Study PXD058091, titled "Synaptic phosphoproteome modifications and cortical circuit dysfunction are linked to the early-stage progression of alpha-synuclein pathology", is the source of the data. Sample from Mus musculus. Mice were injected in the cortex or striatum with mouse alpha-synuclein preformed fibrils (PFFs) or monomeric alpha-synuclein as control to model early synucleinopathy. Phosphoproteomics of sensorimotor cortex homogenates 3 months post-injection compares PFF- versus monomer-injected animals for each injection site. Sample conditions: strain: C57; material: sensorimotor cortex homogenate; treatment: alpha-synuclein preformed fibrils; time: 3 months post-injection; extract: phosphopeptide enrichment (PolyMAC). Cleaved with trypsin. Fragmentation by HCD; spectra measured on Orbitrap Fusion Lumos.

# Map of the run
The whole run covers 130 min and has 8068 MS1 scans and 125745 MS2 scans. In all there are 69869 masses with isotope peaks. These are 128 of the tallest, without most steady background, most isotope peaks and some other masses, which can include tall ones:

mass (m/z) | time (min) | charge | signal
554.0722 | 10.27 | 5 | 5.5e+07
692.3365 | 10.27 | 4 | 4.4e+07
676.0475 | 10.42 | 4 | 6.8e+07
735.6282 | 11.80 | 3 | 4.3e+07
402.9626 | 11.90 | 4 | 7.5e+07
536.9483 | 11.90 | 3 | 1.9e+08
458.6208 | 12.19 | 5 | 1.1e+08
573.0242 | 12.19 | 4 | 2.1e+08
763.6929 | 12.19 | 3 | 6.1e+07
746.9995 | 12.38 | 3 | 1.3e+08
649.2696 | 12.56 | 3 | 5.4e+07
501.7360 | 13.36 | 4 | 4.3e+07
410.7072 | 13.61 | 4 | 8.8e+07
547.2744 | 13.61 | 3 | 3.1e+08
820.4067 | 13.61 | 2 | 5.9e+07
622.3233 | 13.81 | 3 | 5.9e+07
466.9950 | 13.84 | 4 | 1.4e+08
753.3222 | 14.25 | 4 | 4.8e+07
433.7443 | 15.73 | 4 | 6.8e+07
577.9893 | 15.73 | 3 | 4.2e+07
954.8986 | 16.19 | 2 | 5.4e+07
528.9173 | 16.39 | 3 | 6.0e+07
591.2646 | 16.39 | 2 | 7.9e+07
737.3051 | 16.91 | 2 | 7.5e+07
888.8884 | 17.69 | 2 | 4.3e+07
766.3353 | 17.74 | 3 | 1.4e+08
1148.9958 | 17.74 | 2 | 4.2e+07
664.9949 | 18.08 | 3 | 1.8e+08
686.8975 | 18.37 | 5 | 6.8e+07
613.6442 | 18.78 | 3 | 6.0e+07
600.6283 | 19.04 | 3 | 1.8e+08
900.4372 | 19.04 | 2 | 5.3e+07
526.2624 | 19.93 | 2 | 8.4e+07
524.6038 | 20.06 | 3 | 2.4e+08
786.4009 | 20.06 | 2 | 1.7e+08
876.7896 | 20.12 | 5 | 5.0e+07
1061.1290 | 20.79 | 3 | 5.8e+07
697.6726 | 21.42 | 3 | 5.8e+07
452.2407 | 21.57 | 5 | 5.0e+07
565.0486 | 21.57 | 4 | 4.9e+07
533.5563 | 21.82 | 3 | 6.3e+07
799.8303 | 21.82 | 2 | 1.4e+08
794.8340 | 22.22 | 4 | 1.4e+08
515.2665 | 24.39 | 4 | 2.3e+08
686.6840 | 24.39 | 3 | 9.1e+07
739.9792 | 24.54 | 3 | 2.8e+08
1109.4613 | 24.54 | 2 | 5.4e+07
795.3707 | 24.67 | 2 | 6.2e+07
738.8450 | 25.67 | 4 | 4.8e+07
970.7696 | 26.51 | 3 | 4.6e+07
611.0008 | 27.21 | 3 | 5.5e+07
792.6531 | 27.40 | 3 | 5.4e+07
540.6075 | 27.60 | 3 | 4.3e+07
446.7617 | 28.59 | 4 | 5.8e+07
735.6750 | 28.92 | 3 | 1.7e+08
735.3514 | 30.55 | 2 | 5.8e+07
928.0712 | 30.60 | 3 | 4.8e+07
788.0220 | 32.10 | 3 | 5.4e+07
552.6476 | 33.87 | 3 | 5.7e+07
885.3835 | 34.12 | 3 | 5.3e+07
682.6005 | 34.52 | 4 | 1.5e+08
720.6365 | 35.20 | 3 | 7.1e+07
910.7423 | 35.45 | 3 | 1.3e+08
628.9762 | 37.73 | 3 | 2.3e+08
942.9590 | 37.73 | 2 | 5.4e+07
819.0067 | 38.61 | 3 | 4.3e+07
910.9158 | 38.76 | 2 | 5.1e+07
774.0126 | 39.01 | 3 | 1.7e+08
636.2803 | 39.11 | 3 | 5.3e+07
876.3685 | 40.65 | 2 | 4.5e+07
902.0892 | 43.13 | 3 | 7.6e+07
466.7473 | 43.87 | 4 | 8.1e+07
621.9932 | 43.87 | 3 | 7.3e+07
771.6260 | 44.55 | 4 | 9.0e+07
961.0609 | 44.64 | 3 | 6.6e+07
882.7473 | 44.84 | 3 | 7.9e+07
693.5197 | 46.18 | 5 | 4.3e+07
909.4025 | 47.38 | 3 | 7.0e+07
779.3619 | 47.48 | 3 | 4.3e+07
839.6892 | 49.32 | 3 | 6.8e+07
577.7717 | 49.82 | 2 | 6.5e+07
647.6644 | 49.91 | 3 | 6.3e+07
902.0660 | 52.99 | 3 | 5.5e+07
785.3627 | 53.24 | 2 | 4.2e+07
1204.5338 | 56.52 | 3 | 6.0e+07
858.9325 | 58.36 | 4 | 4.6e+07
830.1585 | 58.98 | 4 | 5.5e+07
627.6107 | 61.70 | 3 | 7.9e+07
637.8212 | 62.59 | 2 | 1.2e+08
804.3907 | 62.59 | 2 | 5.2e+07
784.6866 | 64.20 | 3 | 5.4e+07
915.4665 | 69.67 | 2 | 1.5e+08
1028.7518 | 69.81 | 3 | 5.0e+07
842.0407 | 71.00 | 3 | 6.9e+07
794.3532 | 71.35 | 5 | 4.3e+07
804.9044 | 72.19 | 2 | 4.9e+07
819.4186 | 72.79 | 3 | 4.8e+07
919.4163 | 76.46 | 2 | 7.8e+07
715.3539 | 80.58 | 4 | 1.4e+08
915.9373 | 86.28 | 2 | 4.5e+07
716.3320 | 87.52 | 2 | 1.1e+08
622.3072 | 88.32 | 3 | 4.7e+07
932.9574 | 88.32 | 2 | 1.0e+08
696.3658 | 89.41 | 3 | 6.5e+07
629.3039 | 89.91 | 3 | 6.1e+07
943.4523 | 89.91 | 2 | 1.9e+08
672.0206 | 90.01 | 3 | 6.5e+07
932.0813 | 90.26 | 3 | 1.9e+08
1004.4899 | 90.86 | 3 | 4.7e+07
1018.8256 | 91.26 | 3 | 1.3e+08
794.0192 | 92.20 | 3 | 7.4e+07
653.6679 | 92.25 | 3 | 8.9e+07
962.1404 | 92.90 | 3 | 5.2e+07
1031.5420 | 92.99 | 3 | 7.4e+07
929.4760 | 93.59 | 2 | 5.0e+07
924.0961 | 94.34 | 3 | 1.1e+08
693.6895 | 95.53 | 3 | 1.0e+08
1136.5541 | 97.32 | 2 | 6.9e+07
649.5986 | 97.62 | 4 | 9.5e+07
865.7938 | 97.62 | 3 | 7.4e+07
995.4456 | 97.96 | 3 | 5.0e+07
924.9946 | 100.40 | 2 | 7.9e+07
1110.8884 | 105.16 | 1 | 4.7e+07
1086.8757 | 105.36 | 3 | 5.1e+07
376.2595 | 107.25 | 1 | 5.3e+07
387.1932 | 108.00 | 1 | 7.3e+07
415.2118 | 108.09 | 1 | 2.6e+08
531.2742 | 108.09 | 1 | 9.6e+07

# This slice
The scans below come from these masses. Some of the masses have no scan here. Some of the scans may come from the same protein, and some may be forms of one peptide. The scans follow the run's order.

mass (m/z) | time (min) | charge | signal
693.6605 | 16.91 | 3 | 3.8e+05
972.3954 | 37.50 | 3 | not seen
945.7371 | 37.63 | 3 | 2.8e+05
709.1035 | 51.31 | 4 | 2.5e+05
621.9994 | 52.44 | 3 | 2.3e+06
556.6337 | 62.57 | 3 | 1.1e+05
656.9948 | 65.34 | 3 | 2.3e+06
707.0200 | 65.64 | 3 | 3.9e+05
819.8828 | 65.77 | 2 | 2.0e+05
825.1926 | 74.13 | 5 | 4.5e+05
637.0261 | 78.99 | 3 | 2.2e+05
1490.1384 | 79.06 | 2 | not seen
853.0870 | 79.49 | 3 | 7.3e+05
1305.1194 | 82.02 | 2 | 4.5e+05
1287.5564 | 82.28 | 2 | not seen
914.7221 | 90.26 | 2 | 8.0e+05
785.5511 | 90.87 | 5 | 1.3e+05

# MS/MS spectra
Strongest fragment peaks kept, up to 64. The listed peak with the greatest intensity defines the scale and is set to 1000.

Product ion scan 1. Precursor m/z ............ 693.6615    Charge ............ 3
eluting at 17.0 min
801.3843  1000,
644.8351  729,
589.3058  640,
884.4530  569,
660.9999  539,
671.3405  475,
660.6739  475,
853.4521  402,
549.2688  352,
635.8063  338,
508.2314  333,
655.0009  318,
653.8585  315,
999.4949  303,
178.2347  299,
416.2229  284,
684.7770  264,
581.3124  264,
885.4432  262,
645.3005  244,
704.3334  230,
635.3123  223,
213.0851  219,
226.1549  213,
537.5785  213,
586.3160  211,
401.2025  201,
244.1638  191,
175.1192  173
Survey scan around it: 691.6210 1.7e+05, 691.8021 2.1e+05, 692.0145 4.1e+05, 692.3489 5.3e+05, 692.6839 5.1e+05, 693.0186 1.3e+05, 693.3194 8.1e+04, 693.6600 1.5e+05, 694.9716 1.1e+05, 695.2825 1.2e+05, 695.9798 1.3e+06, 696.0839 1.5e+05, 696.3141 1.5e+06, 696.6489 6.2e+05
Assignment: S[Phospho]NSLRKESPPTPDQGAASR as its M+1 isotope
Confidence in the match: 45%
Competing matches: SNSLRKES[Phospho]PPTPDQGAASR as its M+1 isotope, 30%; SNS[Phospho]LRKESPPTPDQGAASR as its M+1 isotope, 5%; something else, 20%
Positional isomers that this scan does not fully resolve.
Fragment assignments under the best match: 175.1192 -> y1, 589.3058 -> y6, 660.6739 -> precursor-H3PO4+++, 704.3334 -> y7, 801.3843 -> y8, 884.4530 -> b8-H3PO4, 999.4949 -> y10

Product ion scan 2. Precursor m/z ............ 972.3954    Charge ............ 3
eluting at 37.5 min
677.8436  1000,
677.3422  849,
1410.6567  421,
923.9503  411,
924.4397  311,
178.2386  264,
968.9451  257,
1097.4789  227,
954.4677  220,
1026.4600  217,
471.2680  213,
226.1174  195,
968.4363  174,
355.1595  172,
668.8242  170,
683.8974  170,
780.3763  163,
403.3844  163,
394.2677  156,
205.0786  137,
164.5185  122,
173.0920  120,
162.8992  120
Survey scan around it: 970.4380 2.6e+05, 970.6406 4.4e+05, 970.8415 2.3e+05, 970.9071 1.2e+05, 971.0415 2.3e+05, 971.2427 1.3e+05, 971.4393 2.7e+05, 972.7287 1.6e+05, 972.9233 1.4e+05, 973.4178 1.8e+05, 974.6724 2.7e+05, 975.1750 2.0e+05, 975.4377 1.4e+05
Assignment: GPAETAAADS[Phospho]EADT[Phospho]DPEEERIEAGPAR
Confidence in the match: 30%
Competing matches: GPAET[Phospho]AAADS[Phospho]EADTDPEEERIEAGPAR, 20%; GPAET[Phospho]AAADSEADT[Phospho]DPEEERIEAGPAR, 10%; something else, 40%
Positional isomers that this scan does not fully resolve.
Fragment assignments under the best match: 226.1174 -> b3, 355.1595 -> b4, 471.2680 -> y5, 668.8242 -> y12-NH3++, 677.3422 -> y12++, 677.8436 -> y12++ isotope

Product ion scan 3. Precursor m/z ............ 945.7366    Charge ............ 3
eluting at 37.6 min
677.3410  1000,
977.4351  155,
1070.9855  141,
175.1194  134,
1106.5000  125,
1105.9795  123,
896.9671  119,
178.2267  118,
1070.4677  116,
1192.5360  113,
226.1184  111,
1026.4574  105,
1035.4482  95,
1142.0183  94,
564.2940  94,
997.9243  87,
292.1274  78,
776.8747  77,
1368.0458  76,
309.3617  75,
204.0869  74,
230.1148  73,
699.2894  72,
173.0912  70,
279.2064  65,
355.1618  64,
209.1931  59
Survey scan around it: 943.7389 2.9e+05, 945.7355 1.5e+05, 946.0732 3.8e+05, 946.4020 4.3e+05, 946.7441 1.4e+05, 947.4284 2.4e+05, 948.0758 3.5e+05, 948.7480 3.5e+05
Assignment: GPAETAAADS[Phospho]EADTDPEEERIEAGPAR
Confidence in the match: 60%
Competing matches: GPAETAAADSEADT[Phospho]DPEEERIEAGPAR, 30%
Positional isomers that this scan does not fully resolve.
Fragment assignments under the best match: 173.0912 -> internal TA, 175.1194 -> y1, 226.1184 -> b3, 355.1618 -> b4, 564.2940 -> y10++, 677.3410 -> y12++, 977.4351 -> y18-H3PO4++, 1070.4677 -> y20-H3PO4++

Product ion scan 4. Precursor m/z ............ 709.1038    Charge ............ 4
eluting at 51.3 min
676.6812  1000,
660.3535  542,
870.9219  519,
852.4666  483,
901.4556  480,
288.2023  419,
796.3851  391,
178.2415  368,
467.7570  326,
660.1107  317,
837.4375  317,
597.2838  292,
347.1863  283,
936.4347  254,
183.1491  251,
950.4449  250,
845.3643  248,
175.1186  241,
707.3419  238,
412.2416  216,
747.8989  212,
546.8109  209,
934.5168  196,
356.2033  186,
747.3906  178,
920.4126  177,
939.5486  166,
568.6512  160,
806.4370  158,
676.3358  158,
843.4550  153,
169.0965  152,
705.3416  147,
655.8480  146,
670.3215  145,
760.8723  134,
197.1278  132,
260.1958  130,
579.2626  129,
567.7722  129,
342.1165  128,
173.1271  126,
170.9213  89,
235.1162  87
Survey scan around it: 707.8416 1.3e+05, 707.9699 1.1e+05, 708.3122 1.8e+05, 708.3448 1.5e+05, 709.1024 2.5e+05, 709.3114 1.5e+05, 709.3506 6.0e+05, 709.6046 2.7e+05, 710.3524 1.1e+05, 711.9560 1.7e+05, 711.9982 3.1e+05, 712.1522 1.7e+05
Assignment: KVAAGHELQPLAIVDQRPSSRAS[Phospho]S[Phospho]R
Confidence in the match: 25%
Competing matches: KVAAGHELQPLAIVDQRPSS[Phospho]RASS[Phospho]R, 20%; KVAAGHELQPLAIVDQRPS[Phospho]SRASS[Phospho]R, 20%; KVAAGHELQPLAIVDQRPS[Phospho]S[Phospho]RASSR, 10%; something else, 25%
Positional isomers that this scan does not fully resolve.
Fragment assignments under the best match: 175.1186 -> y1, 342.1165 -> y2, 347.1863 -> b7++, 467.7570 -> b9++, 597.2838 -> y10-H3PO4++, 676.3358 -> b7-NH3, 760.8723 -> y13-H3PO4++, 796.3851 -> y14-H3PO4++, 901.4556 -> y16-H3PO4++, 934.5168 -> b9, 950.4449 -> y16++

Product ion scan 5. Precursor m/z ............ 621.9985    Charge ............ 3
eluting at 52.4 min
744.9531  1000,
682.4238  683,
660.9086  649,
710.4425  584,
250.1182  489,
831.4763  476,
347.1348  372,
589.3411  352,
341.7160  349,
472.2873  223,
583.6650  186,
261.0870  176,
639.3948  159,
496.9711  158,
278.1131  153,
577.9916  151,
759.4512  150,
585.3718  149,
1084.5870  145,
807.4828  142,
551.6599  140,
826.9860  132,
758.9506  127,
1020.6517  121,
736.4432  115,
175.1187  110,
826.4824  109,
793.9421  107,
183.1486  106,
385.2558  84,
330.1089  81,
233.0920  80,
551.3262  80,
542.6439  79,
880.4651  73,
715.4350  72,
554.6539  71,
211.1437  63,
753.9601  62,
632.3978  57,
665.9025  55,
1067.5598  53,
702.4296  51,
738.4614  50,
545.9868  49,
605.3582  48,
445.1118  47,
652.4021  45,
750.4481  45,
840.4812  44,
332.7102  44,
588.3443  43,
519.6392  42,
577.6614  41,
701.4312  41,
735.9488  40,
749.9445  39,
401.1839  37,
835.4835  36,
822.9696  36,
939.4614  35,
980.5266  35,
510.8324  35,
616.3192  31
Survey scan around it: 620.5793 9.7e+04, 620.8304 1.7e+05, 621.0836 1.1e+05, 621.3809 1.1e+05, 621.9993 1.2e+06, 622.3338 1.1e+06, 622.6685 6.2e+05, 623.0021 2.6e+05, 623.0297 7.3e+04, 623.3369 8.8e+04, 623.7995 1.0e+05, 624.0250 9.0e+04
Assignment: NYS[Phospho]VGSRPLKPLSPLR
Confidence in the match: 99%
Competing matches: none in contention
Fragment assignments: 175.1187 -> y1, 183.1486 -> internal PL-CO, 211.1437 -> internal PL, 250.1182 -> a2, 261.0870 -> b2-NH3, 278.1131 -> b2, 332.7102 -> y6-H2O++, 341.7160 -> y6++, 347.1348 -> b3-H3PO4, 385.2558 -> y3, 445.1118 -> b3, 472.2873 -> y4, 510.8324 -> y9++, 585.3718 -> y5, 589.3411 -> precursor-H3PO4+++, 616.3192 -> precursor-NH3+++, 632.3978 -> y11++, 660.9086 -> y12++, 682.4238 -> y6, 701.4312 -> y13-H2O++, 710.4425 -> y13++, 744.9531 -> y14-H3PO4++, 793.9421 -> y14++, 826.4824 -> y15-H3PO4++, 826.9860 -> y15-H3PO4++ isotope, 1020.6517 -> y9, 1084.5870 -> b10-H3PO4

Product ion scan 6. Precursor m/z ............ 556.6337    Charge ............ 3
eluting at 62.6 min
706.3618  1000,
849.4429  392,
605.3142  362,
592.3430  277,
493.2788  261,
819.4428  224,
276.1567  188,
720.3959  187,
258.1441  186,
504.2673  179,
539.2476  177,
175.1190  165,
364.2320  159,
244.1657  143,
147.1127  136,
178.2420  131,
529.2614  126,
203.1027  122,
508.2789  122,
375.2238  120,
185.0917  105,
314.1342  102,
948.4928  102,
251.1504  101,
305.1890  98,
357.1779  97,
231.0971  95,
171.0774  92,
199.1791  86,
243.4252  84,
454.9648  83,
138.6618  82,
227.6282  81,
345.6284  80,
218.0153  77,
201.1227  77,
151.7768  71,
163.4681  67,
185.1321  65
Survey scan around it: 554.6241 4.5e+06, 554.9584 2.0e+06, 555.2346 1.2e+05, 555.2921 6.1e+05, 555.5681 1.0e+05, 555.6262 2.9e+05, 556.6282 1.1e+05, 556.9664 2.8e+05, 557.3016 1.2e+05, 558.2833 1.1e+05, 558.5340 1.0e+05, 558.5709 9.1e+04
Assignment: LLHEVQELTTEVEK
Confidence in the match: 99%
Competing matches: none in contention
Fragment assignments: 147.1127 -> y1, 185.0917 -> internal TT-H2O, 199.1791 -> a2, 203.1027 -> internal TT, 231.0971 -> internal TE, 251.1504 -> internal LH, 258.1441 -> y2-H2O, 276.1567 -> y2, 357.1779 -> internal EVQ, 364.2320 -> b3, 375.2238 -> y3, 493.2788 -> b4, 504.2673 -> y4, 592.3430 -> b5, 605.3142 -> y5, 706.3618 -> y6, 720.3959 -> b6, 819.4428 -> y7, 849.4429 -> b7, 948.4928 -> y8

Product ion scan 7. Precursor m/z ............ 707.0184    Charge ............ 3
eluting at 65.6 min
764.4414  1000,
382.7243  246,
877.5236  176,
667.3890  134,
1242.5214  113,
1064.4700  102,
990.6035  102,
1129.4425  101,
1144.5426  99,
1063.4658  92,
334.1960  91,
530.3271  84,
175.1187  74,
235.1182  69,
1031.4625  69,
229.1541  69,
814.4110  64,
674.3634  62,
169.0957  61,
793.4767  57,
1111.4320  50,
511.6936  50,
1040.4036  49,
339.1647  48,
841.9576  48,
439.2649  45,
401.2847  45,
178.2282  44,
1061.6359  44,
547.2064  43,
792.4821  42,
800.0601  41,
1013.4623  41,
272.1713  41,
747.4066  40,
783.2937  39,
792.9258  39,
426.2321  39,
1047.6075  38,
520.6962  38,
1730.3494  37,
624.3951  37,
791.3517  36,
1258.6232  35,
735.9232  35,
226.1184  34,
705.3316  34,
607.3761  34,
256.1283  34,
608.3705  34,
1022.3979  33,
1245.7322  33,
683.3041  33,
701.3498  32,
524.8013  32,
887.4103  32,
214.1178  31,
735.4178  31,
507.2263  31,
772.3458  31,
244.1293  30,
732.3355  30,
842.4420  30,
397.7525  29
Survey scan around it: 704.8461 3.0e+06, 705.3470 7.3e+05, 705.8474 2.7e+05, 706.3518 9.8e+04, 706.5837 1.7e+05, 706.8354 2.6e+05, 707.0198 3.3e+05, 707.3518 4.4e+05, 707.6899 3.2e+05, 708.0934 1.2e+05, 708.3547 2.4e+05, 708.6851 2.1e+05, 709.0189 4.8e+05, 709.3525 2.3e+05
Assignment: KDS[Phospho]LGSDSSTAIIPHELIR
Confidence in the match: 65%
Competing matches: KDSLGS[Phospho]DSSTAIIPHELIR, 25%
Positional isomers that this scan does not fully resolve.
Fragment assignments under the best match: 175.1187 -> y1, 226.1184 -> b2-H2O, 235.1182 -> internal PH, 244.1293 -> b2, 334.1960 -> y5++, 382.7243 -> y6++, 401.2847 -> y3, 426.2321 -> b4-H3PO4, 439.2649 -> y7++, 520.6962 -> b10-H2O++, 530.3271 -> y4, 667.3890 -> y5, 674.3634 -> precursor-H3PO4+++, 701.3498 -> precursor-NH3+++, 747.4066 -> y6-NH3, 764.4414 -> y6, 772.3458 -> b8-H3PO4, 783.2937 -> b7, 877.5236 -> y7, 990.6035 -> y8, 1031.4625 -> b11-H3PO4, 1040.4036 -> b10-H2O, 1061.6359 -> y9, 1111.4320 -> b11-H2O, 1129.4425 -> b11, 1144.5426 -> b12-H3PO4, 1242.5214 -> b12

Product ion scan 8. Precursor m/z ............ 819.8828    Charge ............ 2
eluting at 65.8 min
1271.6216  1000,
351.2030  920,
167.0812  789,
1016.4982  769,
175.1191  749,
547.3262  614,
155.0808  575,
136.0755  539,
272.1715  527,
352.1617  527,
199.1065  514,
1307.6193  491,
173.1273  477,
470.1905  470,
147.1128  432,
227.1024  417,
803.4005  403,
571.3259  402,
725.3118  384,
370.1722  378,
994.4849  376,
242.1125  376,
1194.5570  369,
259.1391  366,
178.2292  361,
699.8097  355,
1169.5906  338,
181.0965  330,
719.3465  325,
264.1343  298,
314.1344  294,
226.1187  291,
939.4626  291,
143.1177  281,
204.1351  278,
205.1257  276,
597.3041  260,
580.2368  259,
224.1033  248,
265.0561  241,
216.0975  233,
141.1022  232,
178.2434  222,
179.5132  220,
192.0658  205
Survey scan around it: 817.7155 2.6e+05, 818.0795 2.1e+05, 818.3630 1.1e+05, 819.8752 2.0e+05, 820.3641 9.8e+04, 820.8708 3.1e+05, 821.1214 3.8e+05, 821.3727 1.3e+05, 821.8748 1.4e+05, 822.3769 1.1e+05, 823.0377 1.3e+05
Assignment: not identified

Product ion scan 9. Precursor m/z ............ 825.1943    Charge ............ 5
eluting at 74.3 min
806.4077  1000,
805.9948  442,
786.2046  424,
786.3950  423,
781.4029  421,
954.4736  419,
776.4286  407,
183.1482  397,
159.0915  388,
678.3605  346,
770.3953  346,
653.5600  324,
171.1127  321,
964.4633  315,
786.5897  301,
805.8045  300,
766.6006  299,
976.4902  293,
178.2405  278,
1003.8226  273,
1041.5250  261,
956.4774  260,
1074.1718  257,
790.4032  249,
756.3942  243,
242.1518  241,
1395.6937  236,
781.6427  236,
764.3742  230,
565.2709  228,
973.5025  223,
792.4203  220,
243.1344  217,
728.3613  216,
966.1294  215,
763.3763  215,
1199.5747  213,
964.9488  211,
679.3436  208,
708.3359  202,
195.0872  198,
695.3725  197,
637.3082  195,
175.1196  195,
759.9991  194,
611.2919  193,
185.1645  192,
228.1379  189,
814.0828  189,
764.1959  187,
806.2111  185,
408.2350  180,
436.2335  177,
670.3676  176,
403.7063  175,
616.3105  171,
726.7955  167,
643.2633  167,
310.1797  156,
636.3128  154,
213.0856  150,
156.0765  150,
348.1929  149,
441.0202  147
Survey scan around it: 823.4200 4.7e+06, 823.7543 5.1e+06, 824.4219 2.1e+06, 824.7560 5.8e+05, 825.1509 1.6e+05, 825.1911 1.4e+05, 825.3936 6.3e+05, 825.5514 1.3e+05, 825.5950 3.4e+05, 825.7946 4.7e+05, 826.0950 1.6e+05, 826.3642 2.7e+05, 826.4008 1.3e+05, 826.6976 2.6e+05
Assignment: unidentified

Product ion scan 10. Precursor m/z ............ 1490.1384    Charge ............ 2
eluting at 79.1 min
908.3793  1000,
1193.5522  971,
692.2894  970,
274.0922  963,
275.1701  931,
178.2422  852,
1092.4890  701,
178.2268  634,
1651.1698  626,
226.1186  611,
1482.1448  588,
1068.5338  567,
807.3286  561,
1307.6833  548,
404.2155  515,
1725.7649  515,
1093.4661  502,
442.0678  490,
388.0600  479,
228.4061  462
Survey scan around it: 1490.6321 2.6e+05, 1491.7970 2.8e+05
Assignment: TVC[Carbamidomethyl]TYWEDFHSC[Carbamidomethyl]TVTALTDC[Carbamidomethyl]QEGAK
Confidence in the match: 90%
Competing matches: none in contention
Fragment assignments: 275.1701 -> y3, 404.2155 -> y4, 692.2894 -> y6, 807.3286 -> y7, 908.3793 -> y8, 1092.4890 -> y10, 1193.5522 -> y11

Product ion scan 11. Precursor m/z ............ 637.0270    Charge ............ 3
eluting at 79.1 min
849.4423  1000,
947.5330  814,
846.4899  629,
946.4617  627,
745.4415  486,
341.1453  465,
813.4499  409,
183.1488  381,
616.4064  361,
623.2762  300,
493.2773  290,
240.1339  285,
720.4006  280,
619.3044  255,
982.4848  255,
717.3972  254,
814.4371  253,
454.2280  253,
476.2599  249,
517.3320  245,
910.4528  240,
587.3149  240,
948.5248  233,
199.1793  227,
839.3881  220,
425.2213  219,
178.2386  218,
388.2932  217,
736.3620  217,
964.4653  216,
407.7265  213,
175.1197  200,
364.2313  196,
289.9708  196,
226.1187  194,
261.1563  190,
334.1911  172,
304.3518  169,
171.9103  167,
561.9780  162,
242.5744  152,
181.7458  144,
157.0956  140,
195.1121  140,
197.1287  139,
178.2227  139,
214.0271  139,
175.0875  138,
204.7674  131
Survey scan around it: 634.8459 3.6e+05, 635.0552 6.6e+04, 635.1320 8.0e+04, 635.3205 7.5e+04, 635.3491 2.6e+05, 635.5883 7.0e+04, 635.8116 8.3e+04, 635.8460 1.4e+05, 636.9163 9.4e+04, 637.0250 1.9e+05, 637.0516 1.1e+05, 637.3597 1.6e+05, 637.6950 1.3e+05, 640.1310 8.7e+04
Relative to scan 6, this peptide measures about 241.18 Da heavier. Recurring here: scan 6's b3, b4, b6 and b7. Moved by the same mass: scan 6's y1 to 388.2932 (y3 here), y2 to 517.3320 (y4 here), y3 to 616.4064 (y5 here), y4 to 745.4415 (y6 here), y5 to 846.4899 (y7 here).
Assignment: LLHEVQELTTEVEKIK
Confidence in the match: 99%
Competing matches: none in contention
Fragment assignments: 199.1793 -> a2, 364.2313 -> b3, 388.2932 -> y3, 425.2213 -> b7++, 493.2773 -> b4, 517.3320 -> y4, 616.4064 -> y5, 720.4006 -> b6, 745.4415 -> y6, 846.4899 -> y7, 849.4423 -> b7, 947.5330 -> y8

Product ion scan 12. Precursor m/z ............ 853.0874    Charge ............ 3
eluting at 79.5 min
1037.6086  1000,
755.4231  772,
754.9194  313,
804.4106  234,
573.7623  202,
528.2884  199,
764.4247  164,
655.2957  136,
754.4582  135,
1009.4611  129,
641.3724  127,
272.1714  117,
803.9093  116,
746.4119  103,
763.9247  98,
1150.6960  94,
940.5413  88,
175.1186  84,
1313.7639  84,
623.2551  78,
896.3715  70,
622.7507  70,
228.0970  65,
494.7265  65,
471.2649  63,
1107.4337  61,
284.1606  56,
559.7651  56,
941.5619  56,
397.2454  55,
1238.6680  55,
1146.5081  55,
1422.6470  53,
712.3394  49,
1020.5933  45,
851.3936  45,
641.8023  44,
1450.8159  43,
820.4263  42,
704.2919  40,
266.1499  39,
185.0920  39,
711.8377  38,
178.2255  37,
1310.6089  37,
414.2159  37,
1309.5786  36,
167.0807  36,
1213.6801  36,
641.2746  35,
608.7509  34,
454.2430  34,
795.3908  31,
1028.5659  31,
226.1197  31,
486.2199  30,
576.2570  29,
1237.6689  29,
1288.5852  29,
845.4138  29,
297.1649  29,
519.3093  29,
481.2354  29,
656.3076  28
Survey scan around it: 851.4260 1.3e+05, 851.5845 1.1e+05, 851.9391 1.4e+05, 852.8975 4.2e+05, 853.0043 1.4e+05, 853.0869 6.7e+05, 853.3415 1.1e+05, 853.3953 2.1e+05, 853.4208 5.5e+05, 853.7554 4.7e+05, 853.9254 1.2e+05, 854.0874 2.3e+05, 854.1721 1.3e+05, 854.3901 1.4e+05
Assignment: S[Phospho]ASTEATHEIHYIPSVLLGPQAR
Confidence in the match: 45%
Competing matches: SAS[Phospho]TEATHEIHYIPSVLLGPQAR, 30%; SASTEAT[Phospho]HEIHYIPSVLLGPQAR, 15%; SAST[Phospho]EATHEIHYIPSVLLGPQAR, 10%
Positional isomers that this scan does not fully resolve.
Fragment assignments under the best match: 167.0807 -> internal PS-H2O, 175.1186 -> y1, 185.0920 -> internal PS, 226.1197 -> internal PQ, 228.0970 -> b3-H3PO4, 266.1499 -> internal PSV-H2O, 284.1606 -> internal PSV, 397.2454 -> internal IPSV, 414.2159 -> internal IHY, 454.2430 -> y4-NH3, 471.2649 -> y4, 519.3093 -> y10++, 528.2884 -> y5, 573.7623 -> b11-H3PO4++, 622.7507 -> b11++, 623.2551 -> b11++ isotope, 641.3724 -> y6, 655.2957 -> b12-H3PO4++, 711.8377 -> b13-H3PO4++, 712.3394 -> b13-H3PO4++ isotope, 754.4582 -> y7, 820.4263 -> precursor-H3PO4+++, 896.3715 -> b9-H3PO4, 1009.4611 -> b10-H3PO4, 1020.5933 -> y10-NH3, 1037.6086 -> y10, 1107.4337 -> b10, 1146.5081 -> b11-H3PO4, 1150.6960 -> y11, 1309.5786 -> b12-H3PO4, 1313.7639 -> y12, 1450.8159 -> y13

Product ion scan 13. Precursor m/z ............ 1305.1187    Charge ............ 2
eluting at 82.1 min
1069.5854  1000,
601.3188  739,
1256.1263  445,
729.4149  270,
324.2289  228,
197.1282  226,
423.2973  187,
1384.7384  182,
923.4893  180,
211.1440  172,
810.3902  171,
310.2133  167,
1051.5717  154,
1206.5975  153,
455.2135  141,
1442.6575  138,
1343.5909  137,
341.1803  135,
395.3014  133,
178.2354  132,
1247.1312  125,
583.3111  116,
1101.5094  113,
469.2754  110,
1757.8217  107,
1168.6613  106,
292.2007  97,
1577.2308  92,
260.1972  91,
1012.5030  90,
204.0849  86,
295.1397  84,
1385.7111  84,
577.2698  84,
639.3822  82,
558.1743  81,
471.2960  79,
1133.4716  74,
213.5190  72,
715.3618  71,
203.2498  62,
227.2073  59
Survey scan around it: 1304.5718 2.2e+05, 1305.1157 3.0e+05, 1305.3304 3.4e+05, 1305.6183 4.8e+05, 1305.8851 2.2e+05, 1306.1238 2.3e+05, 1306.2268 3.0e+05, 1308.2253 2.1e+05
Assignment: VPLLFS[Phospho]DEEDSEVPSGVKPEDLK
Confidence in the match: 98%
Competing matches: none in contention
Fragment assignments: 197.1282 -> b2, 211.1440 -> internal PL, 260.1972 -> y2, 292.2007 -> b3-H2O, 310.2133 -> b3, 324.2289 -> internal PLL, 341.1803 -> internal VPSG, 395.3014 -> a4, 423.2973 -> b4, 455.2135 -> internal PEDL, 469.2754 -> internal PSGVK, 471.2960 -> internal PLLF, 583.3111 -> y5-H2O, 601.3188 -> y5, 639.3822 -> b6-H3PO4, 729.4149 -> y6, 1012.5030 -> b9-H3PO4, 1051.5717 -> y10-H2O, 1069.5854 -> y10, 1168.6613 -> y11, 1206.5975 -> y22-H3PO4++, 1256.1263 -> precursor-H3PO4++, 1343.5909 -> b12-H3PO4, 1384.7384 -> y13, 1442.6575 -> b13-H3PO4

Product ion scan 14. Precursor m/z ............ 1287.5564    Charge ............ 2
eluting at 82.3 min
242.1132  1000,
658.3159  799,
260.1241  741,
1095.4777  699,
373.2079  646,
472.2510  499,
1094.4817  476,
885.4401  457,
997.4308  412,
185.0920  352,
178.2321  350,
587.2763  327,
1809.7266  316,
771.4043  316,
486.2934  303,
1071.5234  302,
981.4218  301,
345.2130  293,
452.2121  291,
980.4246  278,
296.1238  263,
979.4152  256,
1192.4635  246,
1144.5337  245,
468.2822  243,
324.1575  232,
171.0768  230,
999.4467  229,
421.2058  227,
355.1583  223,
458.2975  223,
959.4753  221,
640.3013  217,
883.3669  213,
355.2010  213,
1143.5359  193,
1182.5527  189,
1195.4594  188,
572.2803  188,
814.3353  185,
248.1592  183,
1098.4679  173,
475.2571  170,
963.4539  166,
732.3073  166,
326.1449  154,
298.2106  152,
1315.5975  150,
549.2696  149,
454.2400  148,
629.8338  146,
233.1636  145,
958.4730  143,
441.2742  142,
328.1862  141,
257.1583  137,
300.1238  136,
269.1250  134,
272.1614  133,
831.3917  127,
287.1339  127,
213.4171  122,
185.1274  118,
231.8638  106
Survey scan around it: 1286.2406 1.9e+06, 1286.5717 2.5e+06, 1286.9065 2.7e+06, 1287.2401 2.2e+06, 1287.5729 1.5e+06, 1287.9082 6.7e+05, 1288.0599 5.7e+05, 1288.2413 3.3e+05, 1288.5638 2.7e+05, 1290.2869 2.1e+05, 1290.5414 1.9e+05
Assignment: TSALLFSS[Phospho]DEEDQWNIADSHTK
Confidence in the match: 55%
Competing matches: TSALLFS[Phospho]SDEEDQWNIADSHTK, 45%
Positional isomers that this scan does not fully resolve.
Fragment assignments under the best match: 171.0768 -> b2-H2O, 185.1274 -> internal AL, 242.1132 -> b3-H2O, 248.1592 -> y2, 260.1241 -> b3, 272.1614 -> internal SAL, 298.2106 -> internal ALL, 326.1449 -> internal SHT, 345.2130 -> a4, 355.2010 -> b4-H2O, 373.2079 -> b4, 454.2400 -> y4-H2O, 458.2975 -> a5, 468.2822 -> b5-H2O, 472.2510 -> y4, 486.2934 -> b5, 587.2763 -> y5, 640.3013 -> y6-H2O, 658.3159 -> y6, 771.4043 -> y7, 885.4401 -> y8, 1071.5234 -> y9, 1144.5337 -> y20-H3PO4++, 1182.5527 -> y10-NH3

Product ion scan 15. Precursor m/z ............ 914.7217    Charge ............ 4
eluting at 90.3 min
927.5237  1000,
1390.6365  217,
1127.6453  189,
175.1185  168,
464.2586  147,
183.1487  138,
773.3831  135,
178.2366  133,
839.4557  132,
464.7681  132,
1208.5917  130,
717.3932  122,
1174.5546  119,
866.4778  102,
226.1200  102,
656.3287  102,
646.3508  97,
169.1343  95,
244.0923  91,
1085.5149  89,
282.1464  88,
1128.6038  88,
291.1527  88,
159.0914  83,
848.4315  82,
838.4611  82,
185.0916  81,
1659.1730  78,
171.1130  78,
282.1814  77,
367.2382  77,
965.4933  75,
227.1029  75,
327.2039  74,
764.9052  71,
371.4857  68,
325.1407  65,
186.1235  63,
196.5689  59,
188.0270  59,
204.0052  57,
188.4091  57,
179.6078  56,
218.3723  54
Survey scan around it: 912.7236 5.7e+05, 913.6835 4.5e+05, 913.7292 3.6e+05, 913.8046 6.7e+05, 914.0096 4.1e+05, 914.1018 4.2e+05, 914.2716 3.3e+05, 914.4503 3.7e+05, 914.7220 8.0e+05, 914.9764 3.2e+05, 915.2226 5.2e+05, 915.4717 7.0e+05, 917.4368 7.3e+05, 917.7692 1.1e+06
Assignment: SSSSLLAS[Phospho]PSHIAAKEPTPSIASDISLPIATQELR as its M+1 isotope
Confidence in the match: 20%
Competing matches: SSSSLLASPSHIAAKEPT[Phospho]PSIASDISLPIATQELR as its M+1 isotope, 5%; S[Phospho]SSSLLASPSHIAAKEPTPSIASDISLPIATQELR as its M+1 isotope, 5%; SSS[Phospho]SLLASPSHIAAKEPTPSIASDISLPIATQELR as its M+1 isotope, 5%; something else, 65%
Positional isomers that this scan does not fully resolve.
Fragment assignments under the best match: 175.1185 -> y1, 244.0923 -> b3-H2O, 282.1814 -> internal PIA, 464.2586 -> y8++, 646.3508 -> b7, 717.3932 -> y6, 927.5237 -> y8, 1127.6453 -> y10

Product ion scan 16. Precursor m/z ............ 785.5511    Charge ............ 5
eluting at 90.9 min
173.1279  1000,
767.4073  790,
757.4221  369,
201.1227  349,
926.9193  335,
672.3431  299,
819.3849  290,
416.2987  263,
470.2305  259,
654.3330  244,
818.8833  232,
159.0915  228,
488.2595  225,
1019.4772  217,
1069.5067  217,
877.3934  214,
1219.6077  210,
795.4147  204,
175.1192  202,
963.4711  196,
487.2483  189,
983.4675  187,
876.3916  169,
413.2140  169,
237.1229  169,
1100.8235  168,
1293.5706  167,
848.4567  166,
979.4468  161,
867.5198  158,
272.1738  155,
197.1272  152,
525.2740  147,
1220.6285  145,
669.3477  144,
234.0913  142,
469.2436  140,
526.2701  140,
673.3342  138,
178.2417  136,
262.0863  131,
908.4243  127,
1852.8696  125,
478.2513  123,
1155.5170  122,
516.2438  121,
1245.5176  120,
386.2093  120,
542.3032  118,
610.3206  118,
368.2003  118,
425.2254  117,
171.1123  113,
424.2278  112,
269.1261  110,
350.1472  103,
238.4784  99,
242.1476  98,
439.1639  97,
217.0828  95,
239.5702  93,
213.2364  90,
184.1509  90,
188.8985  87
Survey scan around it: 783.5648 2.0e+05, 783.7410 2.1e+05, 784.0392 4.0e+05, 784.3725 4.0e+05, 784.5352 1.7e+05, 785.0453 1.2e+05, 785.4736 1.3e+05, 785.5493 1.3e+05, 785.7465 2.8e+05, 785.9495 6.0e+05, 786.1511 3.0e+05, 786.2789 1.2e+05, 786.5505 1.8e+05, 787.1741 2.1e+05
Assignment: TVC[Carbamidomethyl]TYWEDFHSC[Carbamidomethyl]TVTALTDC[Carbamidomethyl]QEGAKDMWDKLR
Confidence in the match: 90%
Competing matches: none in contention
Fragment assignments: 159.0915 -> imm W, 173.1279 -> a2, 175.1192 -> y1, 201.1227 -> b2, 416.2987 -> y3, 610.3206 -> y10++, 818.8833 -> y13++, 819.3849 -> y13++ isotope, 848.4567 -> y6, 876.3916 -> y14++, 926.9193 -> y15++, 963.4711 -> y7, 983.4675 -> y16++, 1069.5067 -> y18++, 1219.6077 -> y10

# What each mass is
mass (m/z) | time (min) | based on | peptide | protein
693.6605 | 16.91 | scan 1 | S[Phospho]NSLRKESPPTPDQGAASR as its M+1 isotope (site uncertain) | Pak5
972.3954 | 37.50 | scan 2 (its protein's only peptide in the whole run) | GPAETAAADS[Phospho]EADT[Phospho]DPEEERIEAGPAR (only a guess) | Fbxo31, if the peptide is right (rests on one peptide)
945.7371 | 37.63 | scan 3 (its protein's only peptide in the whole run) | GPAETAAADS[Phospho]EADTDPEEERIEAGPAR (site uncertain) | Fbxo31 (rests on one peptide)
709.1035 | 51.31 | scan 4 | KVAAGHELQPLAIVDQRPSSRAS[Phospho]S[Phospho]R (only a guess) | Gja1, if the peptide is right
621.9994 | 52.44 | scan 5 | NYS[Phospho]VGSRPLKPLSPLR | Pfkfb2
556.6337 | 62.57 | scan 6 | LLHEVQELTTEVEK | Dctn2
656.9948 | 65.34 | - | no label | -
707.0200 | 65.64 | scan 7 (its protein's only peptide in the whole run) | KDS[Phospho]LGSDSSTAIIPHELIR (site uncertain) | Sufu (rests on one peptide)
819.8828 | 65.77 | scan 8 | no label | -
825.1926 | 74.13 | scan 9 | no label | -
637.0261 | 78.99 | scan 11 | LLHEVQELTTEVEKIK | Dctn2
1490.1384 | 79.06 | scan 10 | TVC[Carbamidomethyl]TYWEDFHSC[Carbamidomethyl]TVTALTDC[Carbamidomethyl]QEGAK | Nrn1
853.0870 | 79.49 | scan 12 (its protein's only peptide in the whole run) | S[Phospho]ASTEATHEIHYIPSVLLGPQAR (site uncertain) | Astn2 (rests on one peptide)
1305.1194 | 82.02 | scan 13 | VPLLFS[Phospho]DEEDSEVPSGVKPEDLK | Washc2
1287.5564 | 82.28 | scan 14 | TSALLFSS[Phospho]DEEDQWNIADSHTK (site uncertain) | Washc2
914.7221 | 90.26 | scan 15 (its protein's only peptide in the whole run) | SSSSLLAS[Phospho]PSHIAAKEPTPSIASDISLPIATQELR as its M+1 isotope (only a guess) | Esyt2, if the peptide is right (rests on one peptide)
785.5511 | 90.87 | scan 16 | TVC[Carbamidomethyl]TYWEDFHSC[Carbamidomethyl]TVTALTDC[Carbamidomethyl]QEGAKDMWDKLR | Nrn1

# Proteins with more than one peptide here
- Scans 6 and 11: 2 peptides of Dynactin subunit 2 (Dctn2, Q99KJ8). These scans cover residues 106-121 of its 402 residues.
- Scans 10 and 16: 2 peptides of Neuritin (Nrn1, Q8CFV4). These scans cover residues 64-95 of its 142 residues.
- Scans 13 and 14: 2 peptides of WASH complex subunit 2 (Washc2, Q6PGL7). These scans cover residues 607-628 and 718-740 of its 1334 residues.